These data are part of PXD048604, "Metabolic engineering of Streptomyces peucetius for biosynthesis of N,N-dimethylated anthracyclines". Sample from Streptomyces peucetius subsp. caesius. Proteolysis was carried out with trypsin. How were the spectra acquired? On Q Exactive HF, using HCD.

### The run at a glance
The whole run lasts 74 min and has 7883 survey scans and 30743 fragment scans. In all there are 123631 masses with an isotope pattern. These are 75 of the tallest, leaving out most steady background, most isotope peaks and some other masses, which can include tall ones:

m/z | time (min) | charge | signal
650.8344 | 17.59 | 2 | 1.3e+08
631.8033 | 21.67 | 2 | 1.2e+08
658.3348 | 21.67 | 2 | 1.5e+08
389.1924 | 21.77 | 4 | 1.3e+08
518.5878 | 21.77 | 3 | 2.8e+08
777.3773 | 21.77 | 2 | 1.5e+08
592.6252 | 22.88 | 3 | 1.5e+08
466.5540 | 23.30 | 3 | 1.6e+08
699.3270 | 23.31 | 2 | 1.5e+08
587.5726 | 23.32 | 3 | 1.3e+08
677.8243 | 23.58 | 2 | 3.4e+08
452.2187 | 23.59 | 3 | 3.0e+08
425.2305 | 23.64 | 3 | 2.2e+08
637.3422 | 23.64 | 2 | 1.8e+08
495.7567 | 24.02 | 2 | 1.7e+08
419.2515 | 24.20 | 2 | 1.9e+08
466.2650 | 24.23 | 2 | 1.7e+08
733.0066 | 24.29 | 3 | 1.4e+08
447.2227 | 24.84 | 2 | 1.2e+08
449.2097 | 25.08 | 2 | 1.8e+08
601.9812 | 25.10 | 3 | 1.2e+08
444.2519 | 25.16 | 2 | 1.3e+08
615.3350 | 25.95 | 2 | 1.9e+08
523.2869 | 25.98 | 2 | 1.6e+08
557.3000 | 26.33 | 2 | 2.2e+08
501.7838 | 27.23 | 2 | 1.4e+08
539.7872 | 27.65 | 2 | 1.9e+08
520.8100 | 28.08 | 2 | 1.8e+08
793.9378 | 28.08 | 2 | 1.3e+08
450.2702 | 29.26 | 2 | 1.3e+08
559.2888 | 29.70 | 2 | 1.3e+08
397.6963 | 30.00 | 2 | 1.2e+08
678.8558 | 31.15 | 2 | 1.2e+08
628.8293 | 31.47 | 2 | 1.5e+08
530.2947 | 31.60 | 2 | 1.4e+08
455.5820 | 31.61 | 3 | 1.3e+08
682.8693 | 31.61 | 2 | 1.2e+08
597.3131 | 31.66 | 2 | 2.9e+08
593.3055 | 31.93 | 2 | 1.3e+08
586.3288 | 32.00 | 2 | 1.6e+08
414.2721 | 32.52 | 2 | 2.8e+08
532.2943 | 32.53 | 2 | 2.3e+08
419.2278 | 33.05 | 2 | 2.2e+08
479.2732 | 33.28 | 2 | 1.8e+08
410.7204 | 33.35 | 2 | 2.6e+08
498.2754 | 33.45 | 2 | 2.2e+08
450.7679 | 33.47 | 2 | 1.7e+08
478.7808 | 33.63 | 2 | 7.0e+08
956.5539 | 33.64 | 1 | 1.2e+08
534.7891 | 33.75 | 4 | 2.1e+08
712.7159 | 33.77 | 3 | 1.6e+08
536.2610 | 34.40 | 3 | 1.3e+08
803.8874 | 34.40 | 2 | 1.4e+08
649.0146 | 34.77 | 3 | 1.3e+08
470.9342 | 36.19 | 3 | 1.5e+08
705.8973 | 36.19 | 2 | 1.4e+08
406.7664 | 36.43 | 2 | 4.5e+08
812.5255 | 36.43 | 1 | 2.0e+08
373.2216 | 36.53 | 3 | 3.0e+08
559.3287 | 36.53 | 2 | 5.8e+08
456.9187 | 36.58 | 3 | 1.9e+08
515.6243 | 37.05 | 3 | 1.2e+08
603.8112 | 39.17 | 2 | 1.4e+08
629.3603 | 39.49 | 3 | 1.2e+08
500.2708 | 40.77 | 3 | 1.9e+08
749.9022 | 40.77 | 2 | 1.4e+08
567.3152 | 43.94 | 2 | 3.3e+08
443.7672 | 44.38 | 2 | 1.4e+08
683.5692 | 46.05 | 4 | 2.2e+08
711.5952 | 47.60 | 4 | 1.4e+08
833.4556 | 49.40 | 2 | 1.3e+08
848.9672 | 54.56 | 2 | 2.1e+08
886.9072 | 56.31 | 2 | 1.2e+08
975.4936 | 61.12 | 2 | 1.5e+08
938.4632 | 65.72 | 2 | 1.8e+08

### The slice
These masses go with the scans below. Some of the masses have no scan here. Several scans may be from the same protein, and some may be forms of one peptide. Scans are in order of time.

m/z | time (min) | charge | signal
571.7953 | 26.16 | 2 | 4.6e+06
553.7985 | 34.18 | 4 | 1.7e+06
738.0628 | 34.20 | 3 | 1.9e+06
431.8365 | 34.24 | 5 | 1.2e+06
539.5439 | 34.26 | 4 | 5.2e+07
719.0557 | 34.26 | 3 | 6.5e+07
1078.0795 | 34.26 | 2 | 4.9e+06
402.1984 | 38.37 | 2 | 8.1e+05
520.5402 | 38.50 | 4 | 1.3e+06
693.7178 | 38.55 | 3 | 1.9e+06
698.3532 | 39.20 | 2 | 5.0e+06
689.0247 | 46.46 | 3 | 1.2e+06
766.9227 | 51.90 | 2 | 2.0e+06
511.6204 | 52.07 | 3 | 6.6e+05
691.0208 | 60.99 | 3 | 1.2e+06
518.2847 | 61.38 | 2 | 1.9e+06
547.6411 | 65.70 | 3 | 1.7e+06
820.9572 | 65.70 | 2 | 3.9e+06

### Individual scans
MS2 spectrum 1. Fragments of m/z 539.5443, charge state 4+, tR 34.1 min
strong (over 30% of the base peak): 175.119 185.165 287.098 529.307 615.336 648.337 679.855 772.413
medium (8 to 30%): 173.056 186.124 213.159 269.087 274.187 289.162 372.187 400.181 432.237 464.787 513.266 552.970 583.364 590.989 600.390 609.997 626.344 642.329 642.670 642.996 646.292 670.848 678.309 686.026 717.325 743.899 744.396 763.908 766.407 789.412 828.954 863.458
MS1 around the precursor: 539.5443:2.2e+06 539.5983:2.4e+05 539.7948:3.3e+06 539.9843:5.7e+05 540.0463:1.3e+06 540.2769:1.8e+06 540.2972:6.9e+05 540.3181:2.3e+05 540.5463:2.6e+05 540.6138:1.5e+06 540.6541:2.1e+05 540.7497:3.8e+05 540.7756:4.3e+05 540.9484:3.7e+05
Fragment ions: 175.12 y(1) +R, 600.39 y(5), 464.79 y(9)++, 529.31 y(10)++ +E, 615.34 y(12)++ +GD, 679.86 y(13)++ +E, 743.90 y(14)++ +K, 772.41 y(15)++ +G, 828.95 y(16)++ +L, 552.97 y(16)+++, 590.99 y(17)+++ +N, 610.00 y(18)+++ +G, 648.34 y(19)+++ +D, 686.03 y(20)+++ +L, 213.16 b(2) +VL, 583.36 y(5)-NH3, 670.85 y(13)-H2O++, 763.91 y(15)-NH3++, 185.17 a(2), 173.06 DG internal, 186.12 GK internal, 287.10 DGN internal, 372.19 GKEG internal, 400.18 LDGN internal, 744.40 y(14)++ 13C
Sequence: VLDGNLGKEGDEATGVAVVRR (high)

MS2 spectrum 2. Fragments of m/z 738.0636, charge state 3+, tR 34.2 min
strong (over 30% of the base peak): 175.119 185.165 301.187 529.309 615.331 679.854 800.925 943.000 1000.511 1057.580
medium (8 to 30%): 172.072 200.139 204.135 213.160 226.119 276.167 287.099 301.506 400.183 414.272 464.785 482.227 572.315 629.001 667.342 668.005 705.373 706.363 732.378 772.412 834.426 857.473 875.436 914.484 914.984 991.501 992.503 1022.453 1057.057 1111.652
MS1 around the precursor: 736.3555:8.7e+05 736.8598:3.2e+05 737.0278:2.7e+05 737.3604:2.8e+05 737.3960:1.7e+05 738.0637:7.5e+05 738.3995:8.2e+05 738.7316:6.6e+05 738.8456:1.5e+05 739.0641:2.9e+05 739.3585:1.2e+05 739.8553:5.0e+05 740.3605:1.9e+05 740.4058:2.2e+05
Relative to scan 1, this peptide measures about 57.02 Da heavier. The peaks in common include that scan's b(2), y(1), y(9)++, y(10)++, y(12)++ and y(13)++. Moved by the same mass, divided by the ion's charge: scan 1's y(14)++ to 772.41, y(15)++ to 800.93, y(16)++ to 857.47, y(18)+++ to 629.00, y(19)+++ to 667.34.
Fragment ions: 175.12 y(1) +R, 464.79 y(9)++, 529.31 y(10)++ +E, 615.33 y(12)++ +GD, 679.85 y(13)++ +E, 772.41 y(14)++ +K(cam), 800.93 y(15)++ +G, 857.47 y(16)++ +L, 914.48 y(17)++ +N, 943.00 y(18)++ +G, 629.00 y(18)+++, 1000.51 y(19)++ +D, 667.34 y(19)+++, 1057.06 y(20)++ +L, 213.16 b(2) +VL, 991.50 y(19)-H2O++, 482.23 b(5)-NH3, 185.17 a(2), 732.38 parent-NH3+++, 172.07 GN internal, 287.10 DGN internal, 400.18 LDGN internal, 914.98 y(17)++ 13C
Sequence: VLDGNLGK(cam)EGDEATGVAVVRR (fairly high)

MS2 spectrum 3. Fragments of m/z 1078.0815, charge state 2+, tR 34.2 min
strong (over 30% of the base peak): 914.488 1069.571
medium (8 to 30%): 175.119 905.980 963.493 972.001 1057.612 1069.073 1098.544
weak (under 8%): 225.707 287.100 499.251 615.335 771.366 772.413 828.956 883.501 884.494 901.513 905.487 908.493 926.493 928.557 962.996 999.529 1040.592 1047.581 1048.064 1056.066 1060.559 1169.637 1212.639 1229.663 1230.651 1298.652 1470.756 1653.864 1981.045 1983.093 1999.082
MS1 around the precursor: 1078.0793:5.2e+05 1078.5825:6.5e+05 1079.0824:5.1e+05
The same neutral mass as scan 1, in a different charge state and at about the same time. The peaks in common include scan 1's y(1), y(12)++, y(15)++ and y(16)++.
Fragment ions: 175.12 y(1) +R, 1057.61 y(10), 1229.66 y(12) +GD, 615.34 y(12)++, 772.41 y(15)++ +GKE, 828.96 y(16)++ +L, 914.49 y(18)++ +GN, 972.00 y(19)++ +D, 499.25 b(5), 926.49 b(9), 1098.54 b(11) +GD, 1981.05 b(20), 1040.59 y(10)-NH3, 1212.64 y(12)-NH3, 905.49 y(18)-H2O++, 905.98 y(18)-NH3++, 963.00 y(19)-H2O++, 963.49 y(19)-NH3++, 908.49 b(9)-H2O, 1069.07 parent-H2O++, 1069.57 parent-NH3++, 287.10 DGN internal
Sequence: VLDGNLGKEGDEATGVAVVRR (fairly high)

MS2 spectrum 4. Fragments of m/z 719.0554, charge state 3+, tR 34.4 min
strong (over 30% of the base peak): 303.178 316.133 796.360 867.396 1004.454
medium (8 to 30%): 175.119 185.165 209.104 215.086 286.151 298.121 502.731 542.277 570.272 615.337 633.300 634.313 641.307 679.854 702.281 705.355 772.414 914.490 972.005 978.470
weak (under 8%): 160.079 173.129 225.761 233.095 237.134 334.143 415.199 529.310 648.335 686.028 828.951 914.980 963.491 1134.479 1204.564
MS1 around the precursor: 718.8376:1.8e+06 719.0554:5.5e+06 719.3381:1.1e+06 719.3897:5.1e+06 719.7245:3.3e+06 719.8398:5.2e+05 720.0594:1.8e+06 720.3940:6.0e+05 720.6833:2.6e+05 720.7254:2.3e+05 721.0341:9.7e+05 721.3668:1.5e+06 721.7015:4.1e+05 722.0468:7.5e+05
Same neutral mass as scan 1, in a different charge state and at about the same time. Recurring here: scan 1's y(1), y(10)++, y(12)++, y(13)++, y(15)++, y(16)++, y(19)+++ and y(20)+++.
Fragment ions: 175.12 y(1) +R, 529.31 y(10)++, 615.34 y(12)++ +GD, 679.85 y(13)++ +E, 772.41 y(15)++ +GK, 828.95 y(16)++ +L, 914.49 y(18)++ +GN, 972.01 y(19)++ +D, 648.34 y(19)+++, 686.03 y(20)+++ +L, 963.49 y(19)-NH3++, 641.31 b(13)-NH3++, 185.17 a(2)
Sequence: VLDGNLGKEGDEATGVAVVRR (fairly high)

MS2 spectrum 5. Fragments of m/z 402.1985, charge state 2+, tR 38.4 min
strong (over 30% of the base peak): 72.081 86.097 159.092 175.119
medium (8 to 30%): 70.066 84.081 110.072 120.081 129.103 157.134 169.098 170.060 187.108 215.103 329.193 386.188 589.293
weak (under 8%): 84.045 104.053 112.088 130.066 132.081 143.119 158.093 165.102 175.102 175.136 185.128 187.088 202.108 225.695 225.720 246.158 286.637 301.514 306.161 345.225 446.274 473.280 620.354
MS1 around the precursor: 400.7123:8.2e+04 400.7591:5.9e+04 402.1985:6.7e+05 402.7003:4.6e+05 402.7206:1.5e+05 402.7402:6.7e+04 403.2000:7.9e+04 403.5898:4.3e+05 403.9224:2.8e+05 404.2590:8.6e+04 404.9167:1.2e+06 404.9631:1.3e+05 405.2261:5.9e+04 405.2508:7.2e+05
Fragment ions: nothing assigned
Sequence: unassigned

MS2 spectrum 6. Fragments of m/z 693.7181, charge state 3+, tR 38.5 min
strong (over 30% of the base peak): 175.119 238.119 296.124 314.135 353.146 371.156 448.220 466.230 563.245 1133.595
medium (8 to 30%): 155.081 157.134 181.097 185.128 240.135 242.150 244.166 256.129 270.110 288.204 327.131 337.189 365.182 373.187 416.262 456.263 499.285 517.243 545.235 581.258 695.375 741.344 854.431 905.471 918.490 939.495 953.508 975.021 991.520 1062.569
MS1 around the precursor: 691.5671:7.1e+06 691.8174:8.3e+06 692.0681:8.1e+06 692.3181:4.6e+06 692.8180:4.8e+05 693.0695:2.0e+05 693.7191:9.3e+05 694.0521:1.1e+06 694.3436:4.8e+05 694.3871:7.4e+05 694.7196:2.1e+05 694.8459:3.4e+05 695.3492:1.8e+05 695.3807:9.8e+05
Fragment ions: 175.12 y(1) +R, 416.26 y(4) +AIG, 185.13 b(2) +IA, 242.15 b(3) +G, 456.26 y(8)-H2O++, 939.50 y(18)-NH3++, 975.02 y(19)-NH3++, 1133.60 b(12)-NH3, 157.13 a(2)
Sequence: IAGAAAEERAPLERVEAIGR (low)

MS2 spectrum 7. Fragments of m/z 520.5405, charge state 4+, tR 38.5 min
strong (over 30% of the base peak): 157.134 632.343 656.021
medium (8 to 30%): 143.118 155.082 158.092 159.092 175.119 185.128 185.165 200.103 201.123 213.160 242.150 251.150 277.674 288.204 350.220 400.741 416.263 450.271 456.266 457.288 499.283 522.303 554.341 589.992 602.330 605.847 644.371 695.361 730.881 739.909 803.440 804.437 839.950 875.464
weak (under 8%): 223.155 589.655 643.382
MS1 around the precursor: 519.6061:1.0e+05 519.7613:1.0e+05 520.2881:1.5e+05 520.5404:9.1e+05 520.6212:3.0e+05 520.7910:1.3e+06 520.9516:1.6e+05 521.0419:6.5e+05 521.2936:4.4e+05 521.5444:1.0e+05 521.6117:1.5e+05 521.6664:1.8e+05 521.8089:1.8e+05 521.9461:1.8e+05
Fragment ions: 175.12 y(1) +R, 416.26 y(4) +AIG, 644.37 y(6) +VE, 400.74 y(7)++ +R, 605.85 y(11)++, 456.27 y(12)+++ +R, 499.28 y(13)+++ +E, 589.66 y(16)+++ +AAE, 632.34 y(18)+++ +GA, 656.02 y(19)+++ +A, 185.13 b(2) +IA, 242.15 b(3) +G, 158.09 y(1)-NH3, 739.91 y(13)-NH3++, 839.95 y(15)-NH3++, 875.46 y(16)-NH3++, 157.13 a(2), 200.10 AGA internal, 589.99 y(16)+++ 13C
Sequence: IAGAAAEERAPLERVEAIGR (high)

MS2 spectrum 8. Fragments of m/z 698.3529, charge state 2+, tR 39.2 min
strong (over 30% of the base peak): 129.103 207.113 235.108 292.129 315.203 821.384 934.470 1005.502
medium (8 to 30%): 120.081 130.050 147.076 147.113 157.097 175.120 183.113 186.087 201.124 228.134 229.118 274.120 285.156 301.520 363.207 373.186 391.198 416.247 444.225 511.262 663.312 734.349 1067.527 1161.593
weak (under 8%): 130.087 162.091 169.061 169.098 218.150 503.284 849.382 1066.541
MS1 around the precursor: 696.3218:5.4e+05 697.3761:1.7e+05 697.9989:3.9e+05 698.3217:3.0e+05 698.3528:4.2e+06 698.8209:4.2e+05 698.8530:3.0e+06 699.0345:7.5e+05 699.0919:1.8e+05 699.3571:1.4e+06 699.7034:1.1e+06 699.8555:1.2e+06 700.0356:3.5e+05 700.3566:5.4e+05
Fragment ions: 147.11 y(1) +K, 218.15 y(2) +A, 315.20 y(3) +P, 416.25 y(4) +T, 503.28 y(5) +S, 663.31 y(6) +C(cam), 734.35 y(7) +A, 821.38 y(8) +S, 934.47 y(9) +L, 1005.50 y(10) +A, 1161.59 y(12) +GV, 235.11 b(2) +SF, 292.13 b(3) +G, 391.20 b(4) +V, 129.10 y(1)-H2O, 130.09 y(1)-NH3, 201.12 y(2)-NH3, 274.12 b(3)-H2O, 373.19 b(4)-H2O, 444.23 b(5)-H2O, 207.11 a(2), 157.10 GV internal, 169.10 PA internal, 228.13 GVA internal, 120.08 Imm-F
Sequence: SFGVALSAC(cam)STPAK (high)

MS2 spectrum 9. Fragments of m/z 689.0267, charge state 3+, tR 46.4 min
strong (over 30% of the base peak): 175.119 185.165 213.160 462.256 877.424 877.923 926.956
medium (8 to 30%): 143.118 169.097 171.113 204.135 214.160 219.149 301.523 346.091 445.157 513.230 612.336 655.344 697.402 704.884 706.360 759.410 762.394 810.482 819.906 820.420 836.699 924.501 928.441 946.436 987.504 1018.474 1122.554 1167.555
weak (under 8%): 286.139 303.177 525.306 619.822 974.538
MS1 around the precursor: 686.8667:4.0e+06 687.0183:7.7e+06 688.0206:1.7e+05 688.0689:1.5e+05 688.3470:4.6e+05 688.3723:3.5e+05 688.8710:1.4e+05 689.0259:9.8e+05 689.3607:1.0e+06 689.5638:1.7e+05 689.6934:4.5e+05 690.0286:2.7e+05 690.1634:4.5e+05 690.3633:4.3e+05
Fragment ions: 175.12 y(1) +R, 462.26 y(8)++, 619.82 y(11)++ +VTD, 655.34 y(12)++ +A, 704.88 y(13)++ +V, 762.39 y(14)++ +D, 819.91 y(15)++ +D, 877.42 y(16)++ +D, 926.96 y(17)++ +V, 213.16 b(2) +VL, 706.36 y(6)-NH3, 1122.55 y(10)-NH3, 185.17 a(2), 143.12 VA-CO internal, 171.11 VA internal, 286.14 DVA internal, 346.09 DDD internal, 445.16 VDDD internal, 877.92 y(16)++ 13C
Sequence: VLVDDDVAVTDSLYTAGRR (high)

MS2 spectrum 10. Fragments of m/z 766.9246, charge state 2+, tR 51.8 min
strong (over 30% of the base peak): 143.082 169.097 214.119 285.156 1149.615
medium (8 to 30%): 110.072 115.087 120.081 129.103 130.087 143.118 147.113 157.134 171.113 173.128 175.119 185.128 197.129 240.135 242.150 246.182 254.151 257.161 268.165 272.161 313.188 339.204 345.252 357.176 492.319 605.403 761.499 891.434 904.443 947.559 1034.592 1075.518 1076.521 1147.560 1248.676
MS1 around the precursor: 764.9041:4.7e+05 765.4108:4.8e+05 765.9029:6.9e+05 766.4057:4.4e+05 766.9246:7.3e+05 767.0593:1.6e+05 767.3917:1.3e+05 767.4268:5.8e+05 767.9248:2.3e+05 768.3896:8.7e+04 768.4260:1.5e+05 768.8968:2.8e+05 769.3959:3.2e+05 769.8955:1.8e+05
Fragment ions: 147.11 y(1) +K, 246.18 y(2) +V, 345.25 y(3) +V, 492.32 y(4) +F, 605.40 y(5) +L, 761.50 y(7) +GV, 947.56 y(9) +GE, 1034.59 y(10) +S, 1149.62 y(11) +D, 1248.68 y(12) +V, 143.08 b(2) +AA, 214.12 b(3) +A, 285.16 b(4) +A, 129.10 y(1)-H2O, 130.09 y(1)-NH3, 115.09 a(2), 257.16 a(4), 143.12 AV-CO internal, 171.11 AV internal, 242.15 AAV internal, 313.19 AAAV internal, 357.18 AAVD internal, 120.08 Imm-F
Sequence: AAAAVDSGEGVLFVVK (high)

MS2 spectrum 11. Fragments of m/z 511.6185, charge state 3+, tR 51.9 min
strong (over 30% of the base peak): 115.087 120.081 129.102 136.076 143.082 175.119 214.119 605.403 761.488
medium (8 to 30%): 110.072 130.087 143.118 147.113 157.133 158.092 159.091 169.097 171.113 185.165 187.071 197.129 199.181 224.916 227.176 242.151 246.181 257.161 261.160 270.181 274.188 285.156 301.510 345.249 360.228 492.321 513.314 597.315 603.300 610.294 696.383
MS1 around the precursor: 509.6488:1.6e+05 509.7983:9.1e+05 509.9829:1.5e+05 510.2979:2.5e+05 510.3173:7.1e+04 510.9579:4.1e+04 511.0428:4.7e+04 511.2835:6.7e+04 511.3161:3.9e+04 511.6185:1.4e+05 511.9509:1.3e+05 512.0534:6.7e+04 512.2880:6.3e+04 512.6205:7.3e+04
The same neutral mass as scan 10, at another charge and at about the same time. Shared peaks include that scan's b(3), b(4), y(1), y(2), y(3), y(4), y(5) and y(7).
Fragment ions: 147.11 y(1) +K, 246.18 y(2) +V, 345.25 y(3) +V, 492.32 y(4) +F, 605.40 y(5) +L, 761.49 y(7) +GV, 143.08 b(2) +AA, 214.12 b(3) +A, 285.16 b(4) +A, 129.10 y(1)-H2O, 130.09 y(1)-NH3, 115.09 a(2), 257.16 a(4), 143.12 AV-CO internal, 171.11 AV internal, 187.07 GE internal, 242.15 AAV internal, 261.16 LF internal, 270.18 GVL internal, 360.23 VLF internal, 120.08 Imm-F
Sequence: AAAAVDSGEGVLFVVK (high)

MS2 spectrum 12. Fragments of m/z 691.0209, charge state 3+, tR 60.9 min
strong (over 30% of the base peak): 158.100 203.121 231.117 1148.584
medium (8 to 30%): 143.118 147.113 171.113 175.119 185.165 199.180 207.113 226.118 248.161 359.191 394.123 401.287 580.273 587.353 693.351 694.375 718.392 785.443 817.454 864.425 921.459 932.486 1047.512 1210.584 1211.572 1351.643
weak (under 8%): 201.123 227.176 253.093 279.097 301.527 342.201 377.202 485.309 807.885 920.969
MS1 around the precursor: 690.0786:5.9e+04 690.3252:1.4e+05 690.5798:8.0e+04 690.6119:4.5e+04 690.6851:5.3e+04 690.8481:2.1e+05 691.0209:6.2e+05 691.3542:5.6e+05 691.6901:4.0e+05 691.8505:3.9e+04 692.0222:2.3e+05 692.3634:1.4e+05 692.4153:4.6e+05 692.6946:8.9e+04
Fragment ions: 147.11 y(1) +K, 248.16 y(2) +T, 377.20 y(3) +E, 694.38 y(6) +GFI, 1148.58 y(10), 807.89 y(14)++, 864.43 y(15)++ +L, 920.97 y(16)++ +I, 231.12 b(2) +MV, 359.19 y(3)-H2O, 203.12 a(2), 199.18 IL-CO internal, 227.18 IL internal, 253.09 DH internal, 342.20 ILD internal
Sequence: MVILDVDHPDIEGFIETK (fairly high)

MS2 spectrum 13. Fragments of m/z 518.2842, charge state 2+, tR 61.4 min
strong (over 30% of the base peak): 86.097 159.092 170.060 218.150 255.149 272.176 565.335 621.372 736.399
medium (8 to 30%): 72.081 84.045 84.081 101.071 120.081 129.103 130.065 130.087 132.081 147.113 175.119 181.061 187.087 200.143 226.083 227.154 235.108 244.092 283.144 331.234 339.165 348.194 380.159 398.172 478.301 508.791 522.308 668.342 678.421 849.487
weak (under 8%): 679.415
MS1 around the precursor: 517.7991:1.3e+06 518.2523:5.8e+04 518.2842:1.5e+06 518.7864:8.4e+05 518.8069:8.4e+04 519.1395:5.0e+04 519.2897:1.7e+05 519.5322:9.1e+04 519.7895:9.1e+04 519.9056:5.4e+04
Fragment ions: 175.12 y(1) +R, 522.31 y(4) +SFL, 621.37 y(5) +V, 736.40 y(6) +D, 849.49 y(7) +L, 272.18 a(2), 235.11 SF internal, 348.19 SFL internal, 72.08 Imm-V, 86.10 Imm-L/I, 120.08 Imm-F, 159.09 Imm-W
Sequence: WLDVSFLR (high)
Further peaks fit a co-eluting peptide: QDLLSFLAK (2+, m/z 517.80): 147.11 y(1), 218.15 y(2), 244.09 b(2), 331.23 y(3), 478.30 y(4), 565.34 y(5), 678.42 y(6)

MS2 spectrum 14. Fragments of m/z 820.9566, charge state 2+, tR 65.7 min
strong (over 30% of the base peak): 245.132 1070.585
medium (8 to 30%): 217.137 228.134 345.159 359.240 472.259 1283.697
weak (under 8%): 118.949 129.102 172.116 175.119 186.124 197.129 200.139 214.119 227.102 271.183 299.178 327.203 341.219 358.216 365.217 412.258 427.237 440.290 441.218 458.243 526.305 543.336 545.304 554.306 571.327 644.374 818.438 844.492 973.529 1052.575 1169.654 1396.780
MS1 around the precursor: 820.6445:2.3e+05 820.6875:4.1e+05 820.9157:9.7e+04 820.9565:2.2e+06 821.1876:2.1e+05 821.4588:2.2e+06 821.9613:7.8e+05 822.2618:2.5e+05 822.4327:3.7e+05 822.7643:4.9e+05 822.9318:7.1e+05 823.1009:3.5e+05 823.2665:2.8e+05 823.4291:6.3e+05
Fragment ions: 175.12 y(1) +R, 359.24 y(3) +AL, 545.30 y(5) +AD, 644.37 y(6) +V, 844.49 y(8) +TV, 973.53 y(9) +E, 1070.59 y(10) +P, 1169.65 y(11) +V, 1283.70 y(12) +N, 1396.78 y(13) +I, 245.13 b(2) +ML, 358.22 b(3) +I, 472.26 b(4) +N, 571.33 b(5) +V, 1052.58 y(10)-H2O, 554.31 b(5)-NH3, 217.14 a(2), 543.34 a(5), 186.12 NV-CO internal, 197.13 VP internal, 200.14 IN-CO internal, 214.12 NV internal, 227.10 PE internal, 228.13 IN internal, 327.20 INV internal, 341.22 LIN internal, 440.29 LINV internal
Sequence: MLINVPETVVADALR (high)

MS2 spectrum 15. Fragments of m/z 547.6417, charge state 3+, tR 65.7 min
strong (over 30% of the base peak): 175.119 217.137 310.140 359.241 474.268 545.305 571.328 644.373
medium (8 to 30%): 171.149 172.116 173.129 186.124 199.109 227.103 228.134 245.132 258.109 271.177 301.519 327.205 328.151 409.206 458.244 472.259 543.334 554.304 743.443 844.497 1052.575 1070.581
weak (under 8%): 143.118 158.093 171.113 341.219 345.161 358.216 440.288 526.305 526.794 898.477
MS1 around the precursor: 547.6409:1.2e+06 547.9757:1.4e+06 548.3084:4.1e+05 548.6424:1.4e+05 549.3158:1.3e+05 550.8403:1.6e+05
Same neutral mass as scan 14, in a different charge state and at about the same time. The peaks in common include scan 14's b(4), b(5), y(1), y(3), y(5), y(6), y(8) and y(10).
Fragment ions: 175.12 y(1) +R, 359.24 y(3) +AL, 474.27 y(4) +D, 545.31 y(5) +A, 644.37 y(6) +V, 743.44 y(7) +V, 844.50 y(8) +T, 1070.58 y(10) +PE, 245.13 b(2) +ML, 358.22 b(3) +I, 472.26 b(4) +N, 571.33 b(5) +V, 898.48 b(8) +PET, 158.09 y(1)-NH3, 271.18 y(2)-NH3, 1052.58 y(10)-H2O, 526.79 y(10)-H2O++, 554.30 b(5)-NH3, 217.14 a(2), 543.33 a(5), 143.12 VA-CO internal, 171.11 VA internal, 199.11 PE-CO internal, 227.10 PE internal, 228.13 IN internal, 258.11 ADA internal, 310.14 PET-H2O internal, 327.21 INV internal, 328.15 PET internal, 341.22 LIN internal, 440.29 LINV internal
Sequence: MLINVPETVVADALR (high)

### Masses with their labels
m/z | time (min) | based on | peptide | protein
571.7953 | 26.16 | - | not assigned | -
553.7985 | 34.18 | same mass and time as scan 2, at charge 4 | VLDGNLGK(cam)EGDEATGVAVVRR | -
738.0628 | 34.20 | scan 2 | VLDGNLGK(cam)EGDEATGVAVVRR | -
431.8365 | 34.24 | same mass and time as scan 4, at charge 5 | VLDGNLGKEGDEATGVAVVRR | -
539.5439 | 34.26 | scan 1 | VLDGNLGKEGDEATGVAVVRR | -
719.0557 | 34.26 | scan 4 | VLDGNLGKEGDEATGVAVVRR | -
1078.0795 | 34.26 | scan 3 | VLDGNLGKEGDEATGVAVVRR | -
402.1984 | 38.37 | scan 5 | not assigned | -
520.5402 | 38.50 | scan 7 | IAGAAAEERAPLERVEAIGR | dhaK
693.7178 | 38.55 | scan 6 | IAGAAAEERAPLERVEAIGR (uncertain) | dhaK, if the peptide is right
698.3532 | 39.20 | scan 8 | SFGVALSAC(cam)STPAK | dhaK
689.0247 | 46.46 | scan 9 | VLVDDDVAVTDSLYTAGRR | dhaK
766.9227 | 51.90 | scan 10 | AAAAVDSGEGVLFVVK | dhaK
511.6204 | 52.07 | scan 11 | AAAAVDSGEGVLFVVK | dhaK
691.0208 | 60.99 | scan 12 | MVILDVDHPDIEGFIETK | -
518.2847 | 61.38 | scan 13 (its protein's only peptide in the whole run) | WLDVSFLR | DUF3558 domain-containing protein (A0ABY6I9J5) (rests on one peptide)
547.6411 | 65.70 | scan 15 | MLINVPETVVADALR | dhaK
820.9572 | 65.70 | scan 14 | MLINVPETVVADALR | dhaK

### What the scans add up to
- Scans 7, 8, 9, 10, 11, 14 and 15: 5 peptides of Dihydroxyacetone kinase subunit DhaK (dhaK, A0ABY6I3V5). These scans cover residues 3-17, 89-104, 130-148, 159-178 and 186-199 of its 330 residues. Scan 6 may belong here too.